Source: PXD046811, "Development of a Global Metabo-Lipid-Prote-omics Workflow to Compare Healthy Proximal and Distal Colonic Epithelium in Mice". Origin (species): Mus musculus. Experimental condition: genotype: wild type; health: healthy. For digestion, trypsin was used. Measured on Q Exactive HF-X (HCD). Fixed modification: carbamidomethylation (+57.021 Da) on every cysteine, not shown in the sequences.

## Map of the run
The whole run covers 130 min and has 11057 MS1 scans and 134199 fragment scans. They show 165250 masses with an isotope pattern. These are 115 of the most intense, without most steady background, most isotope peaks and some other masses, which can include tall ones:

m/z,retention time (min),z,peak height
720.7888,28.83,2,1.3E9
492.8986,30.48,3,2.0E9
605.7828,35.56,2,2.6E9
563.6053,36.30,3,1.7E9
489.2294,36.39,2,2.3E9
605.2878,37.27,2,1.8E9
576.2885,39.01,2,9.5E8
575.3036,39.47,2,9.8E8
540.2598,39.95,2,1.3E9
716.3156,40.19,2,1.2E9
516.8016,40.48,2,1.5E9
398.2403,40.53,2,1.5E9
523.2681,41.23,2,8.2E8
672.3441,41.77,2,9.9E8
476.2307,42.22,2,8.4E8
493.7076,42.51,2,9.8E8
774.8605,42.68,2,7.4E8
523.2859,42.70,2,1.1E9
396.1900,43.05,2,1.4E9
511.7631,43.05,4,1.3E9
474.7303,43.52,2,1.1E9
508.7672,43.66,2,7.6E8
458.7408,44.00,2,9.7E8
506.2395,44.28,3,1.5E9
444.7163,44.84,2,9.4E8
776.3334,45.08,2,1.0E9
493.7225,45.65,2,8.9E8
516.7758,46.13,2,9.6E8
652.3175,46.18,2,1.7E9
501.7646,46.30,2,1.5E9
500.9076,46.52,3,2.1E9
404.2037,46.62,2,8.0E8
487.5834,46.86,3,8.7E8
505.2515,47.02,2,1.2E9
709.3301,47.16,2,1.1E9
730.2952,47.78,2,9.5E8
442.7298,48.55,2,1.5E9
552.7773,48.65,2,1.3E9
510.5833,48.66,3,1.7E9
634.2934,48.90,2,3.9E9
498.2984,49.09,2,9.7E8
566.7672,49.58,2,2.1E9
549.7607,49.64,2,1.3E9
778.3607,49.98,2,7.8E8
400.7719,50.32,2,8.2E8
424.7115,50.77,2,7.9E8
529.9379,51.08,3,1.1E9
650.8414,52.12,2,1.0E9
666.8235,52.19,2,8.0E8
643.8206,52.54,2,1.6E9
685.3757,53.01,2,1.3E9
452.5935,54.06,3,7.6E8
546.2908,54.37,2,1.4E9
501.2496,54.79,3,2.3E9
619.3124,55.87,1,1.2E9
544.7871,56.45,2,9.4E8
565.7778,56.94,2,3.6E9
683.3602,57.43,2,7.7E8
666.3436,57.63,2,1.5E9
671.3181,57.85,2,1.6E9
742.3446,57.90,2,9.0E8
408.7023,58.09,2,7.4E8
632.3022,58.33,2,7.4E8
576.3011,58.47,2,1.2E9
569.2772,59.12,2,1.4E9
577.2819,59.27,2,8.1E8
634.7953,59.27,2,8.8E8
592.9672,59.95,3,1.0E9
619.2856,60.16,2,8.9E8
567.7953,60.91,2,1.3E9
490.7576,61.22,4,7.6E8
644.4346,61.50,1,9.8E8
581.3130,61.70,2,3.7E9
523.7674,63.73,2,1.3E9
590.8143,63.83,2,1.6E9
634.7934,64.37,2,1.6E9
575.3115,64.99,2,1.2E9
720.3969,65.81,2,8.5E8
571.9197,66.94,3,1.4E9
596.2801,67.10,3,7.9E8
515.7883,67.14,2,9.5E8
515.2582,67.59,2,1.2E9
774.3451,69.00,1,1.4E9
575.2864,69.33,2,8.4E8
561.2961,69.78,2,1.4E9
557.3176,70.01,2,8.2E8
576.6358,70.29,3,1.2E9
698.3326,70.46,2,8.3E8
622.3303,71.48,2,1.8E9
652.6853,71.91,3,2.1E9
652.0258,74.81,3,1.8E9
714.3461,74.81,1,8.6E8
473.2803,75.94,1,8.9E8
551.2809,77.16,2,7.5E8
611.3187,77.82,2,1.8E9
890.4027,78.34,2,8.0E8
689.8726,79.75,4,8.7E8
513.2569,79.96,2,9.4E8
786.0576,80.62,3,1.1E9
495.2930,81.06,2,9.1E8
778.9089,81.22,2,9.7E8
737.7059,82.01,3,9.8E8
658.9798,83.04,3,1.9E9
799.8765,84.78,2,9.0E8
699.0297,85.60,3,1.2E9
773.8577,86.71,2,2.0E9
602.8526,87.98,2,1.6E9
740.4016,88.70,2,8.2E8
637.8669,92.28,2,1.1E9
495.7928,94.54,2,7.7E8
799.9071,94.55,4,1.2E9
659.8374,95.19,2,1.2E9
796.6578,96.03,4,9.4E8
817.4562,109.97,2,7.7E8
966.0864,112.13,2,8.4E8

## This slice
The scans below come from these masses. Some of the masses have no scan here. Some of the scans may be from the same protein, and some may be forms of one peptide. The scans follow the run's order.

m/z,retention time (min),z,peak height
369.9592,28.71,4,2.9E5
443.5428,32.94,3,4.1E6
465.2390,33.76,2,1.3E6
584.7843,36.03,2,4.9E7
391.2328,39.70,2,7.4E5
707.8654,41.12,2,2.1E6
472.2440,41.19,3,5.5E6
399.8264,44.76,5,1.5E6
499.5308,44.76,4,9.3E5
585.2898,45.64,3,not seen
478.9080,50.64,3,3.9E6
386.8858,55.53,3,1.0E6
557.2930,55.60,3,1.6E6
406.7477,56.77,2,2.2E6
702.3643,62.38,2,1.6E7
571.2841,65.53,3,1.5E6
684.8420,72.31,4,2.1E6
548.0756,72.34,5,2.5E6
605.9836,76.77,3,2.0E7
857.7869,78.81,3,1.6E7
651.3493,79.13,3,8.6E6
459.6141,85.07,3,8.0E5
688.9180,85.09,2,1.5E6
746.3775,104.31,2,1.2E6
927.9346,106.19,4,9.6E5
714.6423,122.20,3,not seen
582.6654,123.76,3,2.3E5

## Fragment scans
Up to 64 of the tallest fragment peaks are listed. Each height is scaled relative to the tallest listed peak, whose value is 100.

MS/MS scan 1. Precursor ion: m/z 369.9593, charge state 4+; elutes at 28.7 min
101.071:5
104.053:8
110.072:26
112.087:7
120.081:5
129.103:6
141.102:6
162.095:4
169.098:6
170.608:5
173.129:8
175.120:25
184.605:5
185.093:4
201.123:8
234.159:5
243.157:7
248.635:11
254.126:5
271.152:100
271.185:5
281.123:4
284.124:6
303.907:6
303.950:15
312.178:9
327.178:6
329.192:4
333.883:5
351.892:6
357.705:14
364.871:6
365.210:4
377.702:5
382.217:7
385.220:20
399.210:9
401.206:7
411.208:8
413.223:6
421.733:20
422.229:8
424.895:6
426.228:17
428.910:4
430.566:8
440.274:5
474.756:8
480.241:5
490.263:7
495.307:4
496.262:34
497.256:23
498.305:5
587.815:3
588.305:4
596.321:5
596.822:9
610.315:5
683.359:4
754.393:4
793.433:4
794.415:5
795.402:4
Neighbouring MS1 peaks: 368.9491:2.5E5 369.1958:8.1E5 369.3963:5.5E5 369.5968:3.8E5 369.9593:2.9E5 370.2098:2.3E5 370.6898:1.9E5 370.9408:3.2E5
Matched peaks:
Imm-Q	101.071
Imm-H	110.072
Imm-R-NH3	112.087
y1	175.120
y9+++	327.178
y3	329.192
y7++	357.705
y10+++	364.871
b6++	382.217
b3	385.220
y8-NH3++	413.223
y8++	421.733
y9++	490.263
b4	498.305
Call: RLDIHQGTARPGR
Reliability: 99%
From: EF-hand domain-containing protein D1 (Efhd1, Q9D4J1)
Apparently also in the isolation window: TVAEMPPAQDHKR, charge 4, m/z 370.69; its peaks: b2 201.123, b4 401.206, y3 440.274, y5 683.359, y6 754.393

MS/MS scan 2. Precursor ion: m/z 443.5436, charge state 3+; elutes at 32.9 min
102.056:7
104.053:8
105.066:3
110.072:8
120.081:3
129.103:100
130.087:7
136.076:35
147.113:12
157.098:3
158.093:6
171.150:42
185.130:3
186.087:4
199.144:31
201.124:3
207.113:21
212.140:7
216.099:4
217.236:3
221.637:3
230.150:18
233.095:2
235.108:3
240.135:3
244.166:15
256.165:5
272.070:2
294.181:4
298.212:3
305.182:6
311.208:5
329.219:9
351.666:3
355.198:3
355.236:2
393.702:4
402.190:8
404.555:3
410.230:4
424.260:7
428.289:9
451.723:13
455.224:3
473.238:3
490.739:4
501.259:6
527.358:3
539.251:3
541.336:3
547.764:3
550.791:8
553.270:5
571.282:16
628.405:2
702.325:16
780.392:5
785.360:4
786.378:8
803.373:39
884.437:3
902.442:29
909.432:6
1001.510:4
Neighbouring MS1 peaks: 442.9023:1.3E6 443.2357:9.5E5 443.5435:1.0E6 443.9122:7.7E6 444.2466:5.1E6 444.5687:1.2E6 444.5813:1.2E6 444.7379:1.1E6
Matched peaks:
Imm-E	102.056
Imm-F	120.081
y1-H2O	129.103
y1-NH3	130.087
Imm-Y	136.076
y1	147.113
a2	207.113
b2	235.108
y2	294.181
y7++	455.224
y8++	490.739
y9-NH3++	539.251
y9++	547.764
y6	780.392
y7	909.432
Call: AYNAEDNEKFK
Reliability: 99%
From: CXXC motif containing zinc binding protein (Czib, Q8BHG2)
Apparently also in the isolation window: TKVVVTMEHSAK, charge 3, m/z 443.91; its peaks: b2 230.150, y3 305.182, b3 329.219, b4 428.289, b5 527.358, y5 571.282, b6 628.405, y6 702.325, y7 803.373, y8 902.442, y9 1001.510

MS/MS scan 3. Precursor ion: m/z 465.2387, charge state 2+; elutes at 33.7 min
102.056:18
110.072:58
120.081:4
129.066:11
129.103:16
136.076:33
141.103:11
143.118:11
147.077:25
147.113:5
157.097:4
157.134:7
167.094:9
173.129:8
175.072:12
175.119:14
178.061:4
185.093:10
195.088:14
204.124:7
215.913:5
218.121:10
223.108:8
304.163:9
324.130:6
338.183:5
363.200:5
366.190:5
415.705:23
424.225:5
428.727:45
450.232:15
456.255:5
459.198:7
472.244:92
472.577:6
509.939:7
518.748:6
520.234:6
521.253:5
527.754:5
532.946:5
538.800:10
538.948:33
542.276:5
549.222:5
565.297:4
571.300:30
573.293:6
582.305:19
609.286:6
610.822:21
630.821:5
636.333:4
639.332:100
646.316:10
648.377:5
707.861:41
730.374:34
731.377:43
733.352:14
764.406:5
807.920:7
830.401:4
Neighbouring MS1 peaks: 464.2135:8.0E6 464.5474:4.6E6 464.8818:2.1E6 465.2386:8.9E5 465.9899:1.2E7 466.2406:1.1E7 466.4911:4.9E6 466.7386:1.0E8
Matched peaks:
Imm-E	102.056
y1	175.119
y2	304.163
y8++	415.705
y6	646.316
y7	733.352
y8	830.401
Call: VPSAGDVER
Reliability: 90%
From: Mitochondrial import receptor subunit TOM34 (Tomm34, Q9CYG7)

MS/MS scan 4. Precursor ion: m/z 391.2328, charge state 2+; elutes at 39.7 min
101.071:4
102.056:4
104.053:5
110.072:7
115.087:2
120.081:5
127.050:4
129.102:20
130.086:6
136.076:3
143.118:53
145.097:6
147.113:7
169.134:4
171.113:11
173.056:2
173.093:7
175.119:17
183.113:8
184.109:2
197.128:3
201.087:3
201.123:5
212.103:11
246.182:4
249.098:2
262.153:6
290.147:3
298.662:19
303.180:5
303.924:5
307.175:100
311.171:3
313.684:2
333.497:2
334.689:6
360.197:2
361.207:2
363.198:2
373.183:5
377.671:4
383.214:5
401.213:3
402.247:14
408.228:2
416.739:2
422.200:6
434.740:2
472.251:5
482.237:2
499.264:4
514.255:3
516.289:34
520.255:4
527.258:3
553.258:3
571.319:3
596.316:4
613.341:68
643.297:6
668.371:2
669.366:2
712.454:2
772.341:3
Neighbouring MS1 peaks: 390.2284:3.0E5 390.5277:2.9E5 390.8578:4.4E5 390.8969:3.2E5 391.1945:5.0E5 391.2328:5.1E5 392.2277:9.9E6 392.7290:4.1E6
Matched peaks:
Imm-E	102.056
y1	175.119
y6++	334.689
y3	401.213
y4	472.251
y5	571.319
y6	668.371
Call: LPVAPER
Reliability: 60%
Competing matches: IPVPAER (prob. 30%)
From: Segment polarity protein dishevelled homolog DVL-1 (Dvl1, P51141), if the peptide is right

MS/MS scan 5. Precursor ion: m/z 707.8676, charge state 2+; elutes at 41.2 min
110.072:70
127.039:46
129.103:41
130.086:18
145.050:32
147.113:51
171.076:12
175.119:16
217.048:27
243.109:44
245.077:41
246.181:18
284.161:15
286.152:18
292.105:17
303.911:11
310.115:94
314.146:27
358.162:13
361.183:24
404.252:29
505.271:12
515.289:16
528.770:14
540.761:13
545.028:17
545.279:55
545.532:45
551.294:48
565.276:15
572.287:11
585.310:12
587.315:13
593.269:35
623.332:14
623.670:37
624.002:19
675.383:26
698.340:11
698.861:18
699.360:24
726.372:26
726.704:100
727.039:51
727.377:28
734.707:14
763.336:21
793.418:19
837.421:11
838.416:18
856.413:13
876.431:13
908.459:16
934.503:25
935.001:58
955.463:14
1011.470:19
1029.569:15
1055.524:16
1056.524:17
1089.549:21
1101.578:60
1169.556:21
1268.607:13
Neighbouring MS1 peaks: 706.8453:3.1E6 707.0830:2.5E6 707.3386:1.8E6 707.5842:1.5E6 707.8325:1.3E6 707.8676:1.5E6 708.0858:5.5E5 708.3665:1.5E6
Matched peaks:
y1-H2O	129.103
y1-NH3	130.086
y1	147.113
b3	243.109
y2	246.181
a4	286.152
b4	314.146
internal DEI	358.162
y4	404.252
y10++	551.294
internal PKDEID	698.340
precursor-H2O++	698.861
precursor-H2O++ M+1	699.360
y8	876.431
b10	1011.470
y10	1101.578
b12	1169.556
b13	1268.607
Call: AGNAPKDEIDSAVK
Reliability: 90%
From: Tryptophan--tRNA ligase, cytoplasmic (Wars1, P32921)

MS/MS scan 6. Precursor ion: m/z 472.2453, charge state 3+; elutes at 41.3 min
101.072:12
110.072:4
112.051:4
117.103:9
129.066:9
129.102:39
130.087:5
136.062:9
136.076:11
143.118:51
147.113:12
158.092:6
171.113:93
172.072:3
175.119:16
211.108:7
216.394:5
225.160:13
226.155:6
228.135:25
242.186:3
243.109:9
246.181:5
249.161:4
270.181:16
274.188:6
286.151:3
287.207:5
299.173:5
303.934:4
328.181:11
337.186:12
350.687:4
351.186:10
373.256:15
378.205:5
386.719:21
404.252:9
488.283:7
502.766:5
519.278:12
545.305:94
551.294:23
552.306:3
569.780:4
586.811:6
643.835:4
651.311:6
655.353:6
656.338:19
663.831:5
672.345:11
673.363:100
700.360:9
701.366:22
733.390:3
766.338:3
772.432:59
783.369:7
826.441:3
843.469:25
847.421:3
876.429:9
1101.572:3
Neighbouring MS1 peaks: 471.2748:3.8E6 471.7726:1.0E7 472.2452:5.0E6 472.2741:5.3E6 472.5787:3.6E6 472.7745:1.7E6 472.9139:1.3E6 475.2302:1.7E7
The same neutral mass as scan 5, in a different charge state and at about the same time. The peaks in common include that scan's b3, y1, y2, y4, y8, y10 and y10++.
Matched peaks:
a2	101.072
b2	129.066
y1-H2O	129.102
y1-NH3	130.087
y1	147.113
b3	243.109
y2	246.181
y4	404.252
y9++	502.766
y5	519.278
y10++	551.294
y11++	586.811
y12++	643.835
y13-NH3++	663.831
y13++	672.345
b8-NH3	766.338
b8	783.369
y8	876.429
y10	1101.572
Call: AGNAPKDEIDSAVK
Reliability: 99%
From: Tryptophan--tRNA ligase, cytoplasmic (Wars1, P32921)

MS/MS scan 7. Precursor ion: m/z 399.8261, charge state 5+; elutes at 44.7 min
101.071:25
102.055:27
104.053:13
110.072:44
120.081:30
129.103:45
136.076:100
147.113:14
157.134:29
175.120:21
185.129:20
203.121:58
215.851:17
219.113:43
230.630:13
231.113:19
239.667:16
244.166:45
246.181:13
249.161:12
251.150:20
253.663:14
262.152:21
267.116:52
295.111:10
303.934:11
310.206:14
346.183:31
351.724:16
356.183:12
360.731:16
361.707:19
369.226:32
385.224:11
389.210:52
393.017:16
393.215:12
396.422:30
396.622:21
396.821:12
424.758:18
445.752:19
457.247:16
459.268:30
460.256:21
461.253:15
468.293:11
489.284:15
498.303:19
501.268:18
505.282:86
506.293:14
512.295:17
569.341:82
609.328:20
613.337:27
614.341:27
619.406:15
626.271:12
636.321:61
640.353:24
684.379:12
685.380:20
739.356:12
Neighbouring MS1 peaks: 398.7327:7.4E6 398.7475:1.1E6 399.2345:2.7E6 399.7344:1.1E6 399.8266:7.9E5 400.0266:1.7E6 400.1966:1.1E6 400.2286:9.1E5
Matched peaks:
Imm-Q	101.071
Imm-E	102.055
Imm-H	110.072
y1	175.120
b4++	253.663
y2	262.152
b5++	310.206
b6-H2O++	351.724
b6++	360.731
y6++	389.210
precursor-NH3^5	396.422
precursor-NH3^5 M+1	396.622
precursor-NH3^5 M+2	396.821
b7++	424.758
y7++	445.752
b8++	489.284
y8-NH3++	501.268
y4	512.295
b5	619.406
y5	640.353
Call: HRLVLTQEQLHQLHSR
Reliability: 99%
From: Dynactin subunit 1 (Dctn1, O08788)

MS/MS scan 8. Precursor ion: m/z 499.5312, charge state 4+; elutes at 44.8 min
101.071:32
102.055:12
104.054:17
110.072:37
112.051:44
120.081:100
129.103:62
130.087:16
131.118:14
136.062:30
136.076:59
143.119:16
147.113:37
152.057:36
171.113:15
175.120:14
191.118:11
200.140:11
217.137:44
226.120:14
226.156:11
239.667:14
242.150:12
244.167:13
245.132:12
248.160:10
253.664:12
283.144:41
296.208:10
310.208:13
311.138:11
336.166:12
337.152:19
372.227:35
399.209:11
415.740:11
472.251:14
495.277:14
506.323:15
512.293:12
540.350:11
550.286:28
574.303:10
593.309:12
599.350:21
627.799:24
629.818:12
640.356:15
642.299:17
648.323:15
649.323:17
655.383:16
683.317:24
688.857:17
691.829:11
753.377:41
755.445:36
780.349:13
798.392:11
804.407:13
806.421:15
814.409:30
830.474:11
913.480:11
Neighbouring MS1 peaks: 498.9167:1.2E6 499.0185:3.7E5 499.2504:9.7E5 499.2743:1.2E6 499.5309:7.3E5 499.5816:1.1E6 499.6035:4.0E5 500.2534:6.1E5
The same neutral mass as scan 7, in a different charge state and at about the same time. Recurring here: scan 7's b4++, b5++, y1, y4 and y5.
Matched peaks:
Imm-Q	101.071
Imm-E	102.055
Imm-H	110.072
y1	175.120
b4++	253.664
b5++	310.208
y3	399.209
b12+++	495.277
b4	506.323
y4	512.293
y9++	574.303
y10-NH3++	629.818
y5	640.356
y11++	688.857
Call: HRLVLTQEQLHQLHSR
Reliability: 90%
From: Dynactin subunit 1 (Dctn1, O08788)

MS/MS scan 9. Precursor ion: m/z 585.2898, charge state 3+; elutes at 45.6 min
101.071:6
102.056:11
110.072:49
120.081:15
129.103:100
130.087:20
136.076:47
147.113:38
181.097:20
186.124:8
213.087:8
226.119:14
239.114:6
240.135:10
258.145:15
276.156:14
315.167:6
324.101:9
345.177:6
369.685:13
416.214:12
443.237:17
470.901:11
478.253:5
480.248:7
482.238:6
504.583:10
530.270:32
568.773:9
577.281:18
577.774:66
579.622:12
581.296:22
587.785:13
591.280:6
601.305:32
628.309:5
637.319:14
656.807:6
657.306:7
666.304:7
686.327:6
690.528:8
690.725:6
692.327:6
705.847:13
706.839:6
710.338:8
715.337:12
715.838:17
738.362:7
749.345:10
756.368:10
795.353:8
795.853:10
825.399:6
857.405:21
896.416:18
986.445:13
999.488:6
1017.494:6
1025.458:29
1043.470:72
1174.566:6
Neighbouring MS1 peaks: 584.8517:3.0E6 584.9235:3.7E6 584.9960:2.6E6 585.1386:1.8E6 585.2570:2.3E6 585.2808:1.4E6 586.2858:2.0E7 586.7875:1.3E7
Matched peaks: -
Call: no peptide assigned
Some peaks fit a peptide that may have been co-isolated: KGEFETGFEK, charge 2, m/z 586.29; its peaks: y1 147.113, b2 186.124, y2 276.156, b3 315.167, y4 480.248, y5 581.296, b5 591.280, b6 692.327, y6 710.338, b7 749.345, y7 857.405, b8 896.416, y8 986.445, b9 1025.458, y9 1043.470

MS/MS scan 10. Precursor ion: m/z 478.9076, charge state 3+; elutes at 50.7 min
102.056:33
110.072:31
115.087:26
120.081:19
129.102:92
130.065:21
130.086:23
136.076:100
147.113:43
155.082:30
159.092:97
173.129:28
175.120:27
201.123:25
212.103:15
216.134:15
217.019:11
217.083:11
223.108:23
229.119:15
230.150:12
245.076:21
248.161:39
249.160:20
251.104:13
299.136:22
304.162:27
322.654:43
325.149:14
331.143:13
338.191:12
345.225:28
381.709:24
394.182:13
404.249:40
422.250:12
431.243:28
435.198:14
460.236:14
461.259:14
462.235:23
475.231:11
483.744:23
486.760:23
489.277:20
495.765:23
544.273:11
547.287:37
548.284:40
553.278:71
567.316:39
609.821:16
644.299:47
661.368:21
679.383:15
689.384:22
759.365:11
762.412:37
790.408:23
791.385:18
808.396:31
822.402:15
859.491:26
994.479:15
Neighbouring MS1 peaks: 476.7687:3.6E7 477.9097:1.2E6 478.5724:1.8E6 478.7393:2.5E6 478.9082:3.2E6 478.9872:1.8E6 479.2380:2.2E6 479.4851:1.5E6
Matched peaks:
a1	102.056
y1	175.120
b2	217.083
y6++	338.191
y3	345.225
y7++	381.709
y8++	431.243
y9-H2O++	486.760
y9++	495.765
y10-H2O++	544.273
y5	547.287
y10++	553.278
y11++	609.821
y7	762.412
Call: ESLDEVSKSDLGR
Reliability: 99%
From: Mitochondrial import inner membrane translocase subunit TIM44 (Timm44, O35857)

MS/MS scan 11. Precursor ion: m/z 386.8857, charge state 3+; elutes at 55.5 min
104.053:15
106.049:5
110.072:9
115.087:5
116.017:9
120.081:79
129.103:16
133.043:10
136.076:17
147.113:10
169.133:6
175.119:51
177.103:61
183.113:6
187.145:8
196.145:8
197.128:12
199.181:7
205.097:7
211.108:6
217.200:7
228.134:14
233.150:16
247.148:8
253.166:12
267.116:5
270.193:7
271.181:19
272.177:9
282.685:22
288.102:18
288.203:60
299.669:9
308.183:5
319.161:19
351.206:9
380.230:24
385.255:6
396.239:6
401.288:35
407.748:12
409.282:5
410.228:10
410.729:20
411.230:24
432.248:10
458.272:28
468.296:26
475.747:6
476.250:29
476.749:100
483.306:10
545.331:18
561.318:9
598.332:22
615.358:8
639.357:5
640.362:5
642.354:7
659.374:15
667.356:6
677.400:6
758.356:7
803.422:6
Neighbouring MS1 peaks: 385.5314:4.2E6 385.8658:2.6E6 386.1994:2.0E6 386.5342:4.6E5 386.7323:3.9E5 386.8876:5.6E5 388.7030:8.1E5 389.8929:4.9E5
Matched peaks:
Imm-C(cam)	133.043
y1	175.119
b4-H2O++	233.150
b2-NH3	253.166
b2	270.193
y2	288.203
b5++	299.669
y3	401.288
b4	483.306
y4	561.318
b5	598.332
b6	758.356
Call: LRVNDCILR
Reliability: 99%
From: Disks large homolog 1 (Dlg1, Q811D0) (or a close relative)

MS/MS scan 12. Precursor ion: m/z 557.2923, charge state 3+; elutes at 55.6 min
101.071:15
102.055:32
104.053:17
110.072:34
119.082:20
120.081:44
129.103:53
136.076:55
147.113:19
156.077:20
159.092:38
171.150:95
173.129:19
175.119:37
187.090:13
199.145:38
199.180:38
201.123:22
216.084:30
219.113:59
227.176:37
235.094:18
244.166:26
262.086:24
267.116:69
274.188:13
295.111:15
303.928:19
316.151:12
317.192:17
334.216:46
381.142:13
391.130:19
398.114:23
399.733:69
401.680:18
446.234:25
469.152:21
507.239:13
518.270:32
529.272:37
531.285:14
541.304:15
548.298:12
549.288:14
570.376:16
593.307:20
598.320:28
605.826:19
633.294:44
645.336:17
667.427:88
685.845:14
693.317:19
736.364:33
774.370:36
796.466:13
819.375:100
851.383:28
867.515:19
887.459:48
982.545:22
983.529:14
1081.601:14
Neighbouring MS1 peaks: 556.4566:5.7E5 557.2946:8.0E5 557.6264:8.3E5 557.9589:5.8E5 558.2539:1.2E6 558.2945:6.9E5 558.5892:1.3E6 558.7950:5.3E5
Matched peaks:
Imm-E	102.055
a2	171.150
y1	175.119
b2	199.145
y6++	334.216
internal TCE	391.130
y10++	541.304
y5	570.376
y11++	605.826
y6	667.427
y12++	685.845
y13++	736.364
y7	796.466
y8	867.515
y10	1081.601
Call: VVTCEVDAEPPKLGR
Reliability: 99%
From: Catechol O-methyltransferase domain-containing protein 1 (Comtd1, Q8BIG7)

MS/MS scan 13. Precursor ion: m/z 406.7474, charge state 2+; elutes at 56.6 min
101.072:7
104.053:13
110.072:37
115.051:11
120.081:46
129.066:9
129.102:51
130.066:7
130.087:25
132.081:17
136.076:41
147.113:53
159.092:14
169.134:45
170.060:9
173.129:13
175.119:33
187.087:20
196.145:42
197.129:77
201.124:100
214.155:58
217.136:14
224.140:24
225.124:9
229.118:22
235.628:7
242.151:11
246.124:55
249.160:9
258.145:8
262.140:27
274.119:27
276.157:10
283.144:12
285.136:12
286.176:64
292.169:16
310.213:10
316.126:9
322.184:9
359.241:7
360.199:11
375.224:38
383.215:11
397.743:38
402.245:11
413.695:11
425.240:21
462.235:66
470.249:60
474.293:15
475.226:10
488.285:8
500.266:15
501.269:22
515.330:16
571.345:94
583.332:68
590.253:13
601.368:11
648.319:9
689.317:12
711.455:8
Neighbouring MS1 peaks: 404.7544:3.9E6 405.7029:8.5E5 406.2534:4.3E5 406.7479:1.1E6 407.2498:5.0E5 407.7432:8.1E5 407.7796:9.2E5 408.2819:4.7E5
Matched peaks:
a1	101.072
y1-H2O	129.102
y1-NH3	130.087
y1	147.113
a2	214.155
b2-H2O	224.140
b2-NH3	225.124
b2	242.151
y2	262.140
y5++	286.176
internal LPV	310.213
y3	375.224
precursor-H2O++	397.743
internal PVLD	425.240
y4	474.293
y5	571.345
Call: QLPVLDK
Reliability: 99%
From: Microtubule-associated protein 1 light chain 3 alpha (Map1lc3a, Q91VR7) (or a close relative)

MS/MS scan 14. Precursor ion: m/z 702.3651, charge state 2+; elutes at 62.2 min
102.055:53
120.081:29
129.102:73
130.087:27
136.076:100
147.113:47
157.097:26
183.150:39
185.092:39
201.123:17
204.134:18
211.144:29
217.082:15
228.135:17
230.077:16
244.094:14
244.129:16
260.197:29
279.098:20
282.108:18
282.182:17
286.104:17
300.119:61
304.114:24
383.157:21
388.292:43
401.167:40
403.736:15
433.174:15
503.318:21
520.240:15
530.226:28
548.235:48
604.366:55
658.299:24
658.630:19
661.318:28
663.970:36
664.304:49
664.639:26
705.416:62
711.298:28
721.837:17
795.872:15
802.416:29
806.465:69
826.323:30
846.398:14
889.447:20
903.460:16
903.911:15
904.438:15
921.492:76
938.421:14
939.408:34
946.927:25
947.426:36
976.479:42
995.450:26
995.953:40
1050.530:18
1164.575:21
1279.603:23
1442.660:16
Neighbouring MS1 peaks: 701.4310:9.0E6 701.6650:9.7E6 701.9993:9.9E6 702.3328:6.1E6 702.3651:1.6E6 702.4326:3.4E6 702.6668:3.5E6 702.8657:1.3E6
Matched peaks:
Imm-E	102.055
y1-H2O	129.102
y1-NH3	130.087
y1	147.113
b2	201.123
y2	204.134
b3-H2O	282.182
y7	802.416
y8	889.447
y9	976.479
Call: LSVQSSPECIVGK
Reliability: 90%
From: Coagulation factor XIII A chain (F13a1, Q8BH61)
Apparently also in the isolation window: IPSDTFYDNEDTTTDKLK, charge 3, m/z 701.67; its peaks: b2 211.144, y2 260.197, y3 388.292, y4 503.318, y5 604.366, b6 661.318, y6 705.416, y7 806.465, y8 921.492, b8 939.408, y9 1050.530, y10 1164.575, y11 1279.603, y12 1442.660

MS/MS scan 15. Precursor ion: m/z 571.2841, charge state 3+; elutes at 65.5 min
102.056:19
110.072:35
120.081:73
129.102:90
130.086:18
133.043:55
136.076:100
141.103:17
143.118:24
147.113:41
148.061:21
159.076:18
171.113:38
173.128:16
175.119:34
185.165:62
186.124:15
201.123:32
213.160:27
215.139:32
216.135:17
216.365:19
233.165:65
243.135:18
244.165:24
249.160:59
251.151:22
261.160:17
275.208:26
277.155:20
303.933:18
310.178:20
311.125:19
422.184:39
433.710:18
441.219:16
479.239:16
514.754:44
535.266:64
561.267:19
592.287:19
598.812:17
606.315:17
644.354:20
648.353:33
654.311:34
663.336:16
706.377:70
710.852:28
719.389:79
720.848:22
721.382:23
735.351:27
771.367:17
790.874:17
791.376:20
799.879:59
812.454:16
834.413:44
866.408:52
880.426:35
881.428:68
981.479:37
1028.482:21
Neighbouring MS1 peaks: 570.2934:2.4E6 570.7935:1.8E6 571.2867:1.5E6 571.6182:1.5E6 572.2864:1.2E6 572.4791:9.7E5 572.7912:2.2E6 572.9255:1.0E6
Matched peaks:
Imm-E	102.056
Imm-F	120.081
Imm-C(cam)	133.043
a2	143.118
b2	171.113
y1	175.119
a3	244.165
y3	422.184
y4	535.266
y10++	598.812
y5	648.353
y11++	663.336
y6	719.389
y12++	720.848
y13++	771.367
y14-H2O++	790.874
y14-NH3++	791.376
y14++	799.879
y7	834.413
y8	981.479
Call: LGTDESKFN[Deamidated]AILCSR
Reliability: 99%
From: Annexin A11 (Anxa11, P97384)

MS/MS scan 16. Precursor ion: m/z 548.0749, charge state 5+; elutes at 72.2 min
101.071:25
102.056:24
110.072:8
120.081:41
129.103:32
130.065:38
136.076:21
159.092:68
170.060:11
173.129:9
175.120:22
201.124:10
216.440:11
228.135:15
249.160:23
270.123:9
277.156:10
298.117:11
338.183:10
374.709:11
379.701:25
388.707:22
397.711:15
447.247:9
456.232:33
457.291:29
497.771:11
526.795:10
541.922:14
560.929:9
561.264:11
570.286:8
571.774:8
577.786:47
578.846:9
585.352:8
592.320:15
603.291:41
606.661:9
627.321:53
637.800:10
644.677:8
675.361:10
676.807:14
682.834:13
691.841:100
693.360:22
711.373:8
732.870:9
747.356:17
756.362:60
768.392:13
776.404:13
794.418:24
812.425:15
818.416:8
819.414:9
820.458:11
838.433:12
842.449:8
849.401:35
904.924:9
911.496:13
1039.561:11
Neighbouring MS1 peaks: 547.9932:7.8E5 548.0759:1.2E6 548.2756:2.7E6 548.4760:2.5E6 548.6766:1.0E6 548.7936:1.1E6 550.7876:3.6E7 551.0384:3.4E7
Matched peaks:
Imm-Q	101.071
a1	102.056
Imm-H	110.072
Imm-W	159.092
internal TV-CO	173.129
y1	175.120
internal TV	201.124
internal VQ	228.135
b7-H2O++	397.711
b8-H2O++	447.247
y4	456.232
y8++	497.771
y9++	577.786
b5-H2O	592.320
y10++	627.321
y11-H2O++	682.834
y11++	691.841
b6	711.373
y12-H2O++	747.356
y12++	756.362
b7-H2O	794.418
b7	812.425
y7	838.433
y13++	849.401
y14-NH3++	904.924
b8	911.496
b9	1039.561
Call: EIRPNTTVQWEEVCRPWVSGHR
Reliability: 99%
From: Coagulation factor XIII A chain (F13a1, Q8BH61)

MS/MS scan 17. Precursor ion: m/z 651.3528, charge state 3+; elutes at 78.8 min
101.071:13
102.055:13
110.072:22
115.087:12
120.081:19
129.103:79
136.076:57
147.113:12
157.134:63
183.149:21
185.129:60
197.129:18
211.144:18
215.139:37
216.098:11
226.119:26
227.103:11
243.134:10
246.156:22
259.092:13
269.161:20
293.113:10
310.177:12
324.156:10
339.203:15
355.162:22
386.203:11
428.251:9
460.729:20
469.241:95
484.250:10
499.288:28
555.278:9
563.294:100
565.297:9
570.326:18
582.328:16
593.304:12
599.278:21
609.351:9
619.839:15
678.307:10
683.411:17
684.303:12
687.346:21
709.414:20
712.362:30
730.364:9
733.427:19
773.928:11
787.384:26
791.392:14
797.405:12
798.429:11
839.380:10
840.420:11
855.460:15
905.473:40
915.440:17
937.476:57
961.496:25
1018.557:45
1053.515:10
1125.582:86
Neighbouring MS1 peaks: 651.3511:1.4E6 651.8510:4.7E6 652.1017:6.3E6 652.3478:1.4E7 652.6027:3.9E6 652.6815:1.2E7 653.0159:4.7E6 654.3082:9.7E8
Matched peaks:
Imm-Q	101.071
a1	102.055
y1-H2O	129.103
Imm-Y	136.076
y1	147.113
a2	215.139
b2	243.134
y2	310.177
y10++	609.351
y12++	709.414
y6	733.427
y13++	773.928
y14++	855.460
Call: ELYESILQKDPQVVYK
Reliability: 90%
From: Phosphatidate cytidylyltransferase, mitochondrial (Tamm41, Q3TUH1)
Apparently also in the isolation window: KVPEQPPELPQLDSQHL, charge 3, m/z 652.35; its peaks: y2 269.161, y4 484.250, b5 582.328, y5 599.278, y6 712.362, y7 840.420, b8 905.473, y8 937.476, b9 1018.557

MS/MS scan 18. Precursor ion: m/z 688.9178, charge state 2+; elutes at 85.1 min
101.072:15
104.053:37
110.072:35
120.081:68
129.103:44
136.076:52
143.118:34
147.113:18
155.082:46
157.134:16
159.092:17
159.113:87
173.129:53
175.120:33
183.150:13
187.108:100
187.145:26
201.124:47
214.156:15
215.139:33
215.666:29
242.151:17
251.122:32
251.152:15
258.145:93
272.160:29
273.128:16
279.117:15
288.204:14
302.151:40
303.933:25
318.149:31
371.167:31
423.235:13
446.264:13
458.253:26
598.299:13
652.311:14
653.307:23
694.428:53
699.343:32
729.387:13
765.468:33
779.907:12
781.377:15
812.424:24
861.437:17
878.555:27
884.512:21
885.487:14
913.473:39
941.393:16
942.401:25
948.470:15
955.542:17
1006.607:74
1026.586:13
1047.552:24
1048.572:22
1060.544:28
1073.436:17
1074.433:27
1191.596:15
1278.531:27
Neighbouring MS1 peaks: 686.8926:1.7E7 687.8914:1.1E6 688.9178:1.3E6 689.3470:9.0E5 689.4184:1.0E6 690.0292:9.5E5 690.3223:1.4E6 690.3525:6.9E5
Matched peaks:
Imm-H	110.072
y1-H2O	129.103
y1	147.113
a2	159.113
b2	187.108
internal AIG	242.151
b3	258.145
y6	694.428
y7	765.468
y8	878.555
y10	1006.607
Call: SVAIGALAPLSHLK
Reliability: 99%
From: Immunoglobulin superfamily containing leucine-rich repeat protein (Islr, Q6GU68)

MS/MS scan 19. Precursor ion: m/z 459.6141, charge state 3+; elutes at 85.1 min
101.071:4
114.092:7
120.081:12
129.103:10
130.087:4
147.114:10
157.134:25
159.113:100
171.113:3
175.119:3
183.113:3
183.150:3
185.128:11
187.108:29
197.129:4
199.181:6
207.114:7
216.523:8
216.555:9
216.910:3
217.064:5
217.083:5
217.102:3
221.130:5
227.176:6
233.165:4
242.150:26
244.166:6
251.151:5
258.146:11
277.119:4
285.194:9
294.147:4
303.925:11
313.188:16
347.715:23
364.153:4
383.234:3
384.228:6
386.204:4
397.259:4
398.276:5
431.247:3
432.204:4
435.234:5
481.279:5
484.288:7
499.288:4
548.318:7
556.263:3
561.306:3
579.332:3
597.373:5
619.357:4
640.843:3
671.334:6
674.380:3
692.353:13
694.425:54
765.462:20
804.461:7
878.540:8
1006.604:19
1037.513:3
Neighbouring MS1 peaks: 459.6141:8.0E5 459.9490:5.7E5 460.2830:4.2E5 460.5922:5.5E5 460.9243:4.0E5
Same neutral mass as scan 18, in a different charge state and at about the same time. Shared peaks include scan 18's b2, b3, y1, y6, y7, y8 and y10.
Matched peaks:
y1-H2O	129.103
y1-NH3	130.087
y1	147.114
internal AI-CO	157.134
a2	159.113
internal VA	171.113
internal AI	185.128
b2	187.108
internal AIG	242.150
internal HL	251.151
b3	258.146
internal AIGA	313.188
y6++	347.715
y7++	383.234
y3	397.259
internal PLSH	435.234
b6-H2O	481.279
y4	484.288
b6	499.288
internal PLSHL	548.318
y5	597.373
y6	694.425
y7	765.462
y8	878.540
y10	1006.604
Call: SVAIGALAPLSHLK
Reliability: 99%
From: Immunoglobulin superfamily containing leucine-rich repeat protein (Islr, Q6GU68)

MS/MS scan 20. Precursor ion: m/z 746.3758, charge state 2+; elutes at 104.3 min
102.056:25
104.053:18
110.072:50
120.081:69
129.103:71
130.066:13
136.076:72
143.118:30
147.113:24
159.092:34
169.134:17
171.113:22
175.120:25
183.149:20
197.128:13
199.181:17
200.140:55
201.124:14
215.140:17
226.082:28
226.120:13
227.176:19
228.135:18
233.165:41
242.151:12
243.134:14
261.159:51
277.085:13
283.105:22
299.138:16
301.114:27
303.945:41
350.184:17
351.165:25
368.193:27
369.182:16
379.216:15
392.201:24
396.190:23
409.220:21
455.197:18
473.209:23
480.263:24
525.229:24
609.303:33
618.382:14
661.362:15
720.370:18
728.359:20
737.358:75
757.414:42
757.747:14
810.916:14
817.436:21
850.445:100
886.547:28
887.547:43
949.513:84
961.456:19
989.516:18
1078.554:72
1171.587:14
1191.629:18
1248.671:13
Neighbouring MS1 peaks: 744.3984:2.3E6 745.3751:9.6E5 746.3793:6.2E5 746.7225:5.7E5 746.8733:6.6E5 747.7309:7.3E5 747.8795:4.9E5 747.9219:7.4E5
Matched peaks:
a1	102.056
Imm-F	120.081
y1	175.120
b2-H2O	226.082
b3-H2O	283.105
b3	301.114
y6++	369.182
b4-H2O	396.190
y3	409.220
y4	480.263
b5-H2O	525.229
y5	609.303
y6	737.358
y7	850.445
y8	949.513
y9	1078.554
y10	1191.629
y11	1248.671
Call: ENGLEVLQEAFSR
Reliability: 99%
From: DnaJ heat shock protein family (Hsp40) member C13 (Dnajc13, D4AFX7)

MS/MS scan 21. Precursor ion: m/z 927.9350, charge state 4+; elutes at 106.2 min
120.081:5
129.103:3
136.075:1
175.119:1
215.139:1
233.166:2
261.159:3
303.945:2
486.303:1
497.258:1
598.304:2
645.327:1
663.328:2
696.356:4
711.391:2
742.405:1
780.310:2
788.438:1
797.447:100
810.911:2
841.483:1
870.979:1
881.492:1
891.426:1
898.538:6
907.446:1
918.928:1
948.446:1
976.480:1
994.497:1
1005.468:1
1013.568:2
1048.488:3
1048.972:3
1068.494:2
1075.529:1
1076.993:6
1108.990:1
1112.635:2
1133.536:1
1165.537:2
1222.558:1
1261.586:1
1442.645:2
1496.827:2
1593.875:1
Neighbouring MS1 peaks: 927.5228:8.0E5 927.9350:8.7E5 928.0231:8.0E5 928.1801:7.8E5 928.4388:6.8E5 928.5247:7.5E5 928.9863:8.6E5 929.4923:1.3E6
Matched peaks:
Imm-F	120.081
Imm-Y	136.075
y1	175.119
a2	215.139
y4	497.258
y5	598.304
b5-H2O	645.327
b5	663.328
y6	711.391
y14++	810.911
y8	881.492
b7	907.446
b8-H2O	976.480
b8	994.497
y18++	1048.488
y19-NH3++	1068.494
y19++	1076.993
y20++	1133.536
b12	1442.645
Call: EIKYEPFSFADDIGSNNCGYYDLQAVLTHQGR selected as M+1
Reliability: 90%
From: Ubiquitin carboxyl-terminal hydrolase 14 (Usp14, Q9JMA1)

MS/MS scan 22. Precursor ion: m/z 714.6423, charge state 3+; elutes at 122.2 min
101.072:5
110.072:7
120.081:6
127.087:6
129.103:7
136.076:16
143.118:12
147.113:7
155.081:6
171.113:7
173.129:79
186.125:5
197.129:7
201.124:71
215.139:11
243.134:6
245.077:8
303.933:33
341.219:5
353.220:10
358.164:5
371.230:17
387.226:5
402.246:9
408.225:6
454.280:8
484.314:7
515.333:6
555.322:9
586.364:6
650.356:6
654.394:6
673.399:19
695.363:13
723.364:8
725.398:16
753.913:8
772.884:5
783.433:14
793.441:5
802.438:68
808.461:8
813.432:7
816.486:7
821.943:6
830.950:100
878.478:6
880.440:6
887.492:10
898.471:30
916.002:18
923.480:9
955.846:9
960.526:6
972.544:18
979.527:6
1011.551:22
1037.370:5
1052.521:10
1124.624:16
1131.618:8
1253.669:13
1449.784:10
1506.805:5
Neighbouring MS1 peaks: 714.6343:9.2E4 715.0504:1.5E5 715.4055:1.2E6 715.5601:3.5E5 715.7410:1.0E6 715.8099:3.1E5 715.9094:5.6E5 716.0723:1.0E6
Matched peaks: -
Call: no confident match
Some peaks fit a peptide that may have been co-isolated: TVLGIGPGPVELIDEVTGHLK, charge 3, m/z 715.40; its peaks: y1 147.113, b2 201.124, b4 371.230, y4 454.280, b5 484.314, y5 555.322, y6 654.394, y7 783.433, y9 1011.551, y10 1124.624, y11 1253.669

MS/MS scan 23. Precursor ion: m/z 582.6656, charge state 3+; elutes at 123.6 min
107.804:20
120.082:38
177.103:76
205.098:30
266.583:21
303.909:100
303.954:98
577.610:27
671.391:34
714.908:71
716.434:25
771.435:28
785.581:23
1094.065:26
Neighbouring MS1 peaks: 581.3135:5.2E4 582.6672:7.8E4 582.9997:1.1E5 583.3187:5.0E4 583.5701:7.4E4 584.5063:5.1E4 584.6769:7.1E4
Matched peaks:
Imm-F	120.082
a2	177.103
b2	205.098
y12++	671.391
y13++	714.908
y6	716.434
Call: GFLSGLLDNIKQELAK
Reliability: 90%
From: Mitochondrial import inner membrane translocase subunit TIM44 (Timm44, O35857)

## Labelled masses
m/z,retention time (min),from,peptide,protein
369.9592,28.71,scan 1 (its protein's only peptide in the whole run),RLDIHQGTARPGR,Efhd1 (rests on one peptide)
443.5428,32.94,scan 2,AYNAEDNEKFK,Czib
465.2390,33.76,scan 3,VPSAGDVER,Tomm34
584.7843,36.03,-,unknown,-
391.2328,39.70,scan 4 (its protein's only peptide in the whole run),LPVAPER (uncertain),"Dvl1, if the peptide is right (rests on one peptide)"
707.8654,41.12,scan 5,AGNAPKDEIDSAVK,Wars1
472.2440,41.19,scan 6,AGNAPKDEIDSAVK,Wars1
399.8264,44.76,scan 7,HRLVLTQEQLHQLHSR,Dctn1
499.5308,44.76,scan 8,HRLVLTQEQLHQLHSR,Dctn1
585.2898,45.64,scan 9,unknown,-
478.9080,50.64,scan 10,ESLDEVSKSDLGR,Timm44
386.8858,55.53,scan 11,LRVNDCILR,Dlg1 (or a close relative)
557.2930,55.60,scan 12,VVTCEVDAEPPKLGR,Comtd1
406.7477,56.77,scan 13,QLPVLDK,Map1lc3a (or a close relative)
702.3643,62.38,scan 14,LSVQSSPECIVGK,F13a1
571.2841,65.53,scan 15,LGTDESKFN[Deamidated]AILCSR,Anxa11
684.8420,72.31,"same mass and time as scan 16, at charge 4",EIRPNTTVQWEEVCRPWVSGHR,F13a1
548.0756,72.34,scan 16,EIRPNTTVQWEEVCRPWVSGHR,F13a1
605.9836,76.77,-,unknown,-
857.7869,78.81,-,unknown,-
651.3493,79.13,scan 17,ELYESILQKDPQVVYK,Tamm41
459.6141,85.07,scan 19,SVAIGALAPLSHLK,Islr
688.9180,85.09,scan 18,SVAIGALAPLSHLK,Islr
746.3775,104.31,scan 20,ENGLEVLQEAFSR,Dnajc13
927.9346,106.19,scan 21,EIKYEPFSFADDIGSNNCGYYDLQAVLTHQGR selected as M+1,Usp14
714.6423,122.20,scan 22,unknown,-
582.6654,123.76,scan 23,GFLSGLLDNIKQELAK,Timm44

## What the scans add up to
- Scans 10 and 23: 2 peptides of Mitochondrial import inner membrane translocase subunit TIM44 (Timm44, O35857). These scans cover residues 58-73 and 131-143 of its 452 residues.
- Scans 14 and 16: 2 peptides of Coagulation factor XIII A chain (F13a1, Q8BH61). These scans cover residues 145-157 and 683-704 of its 732 residues.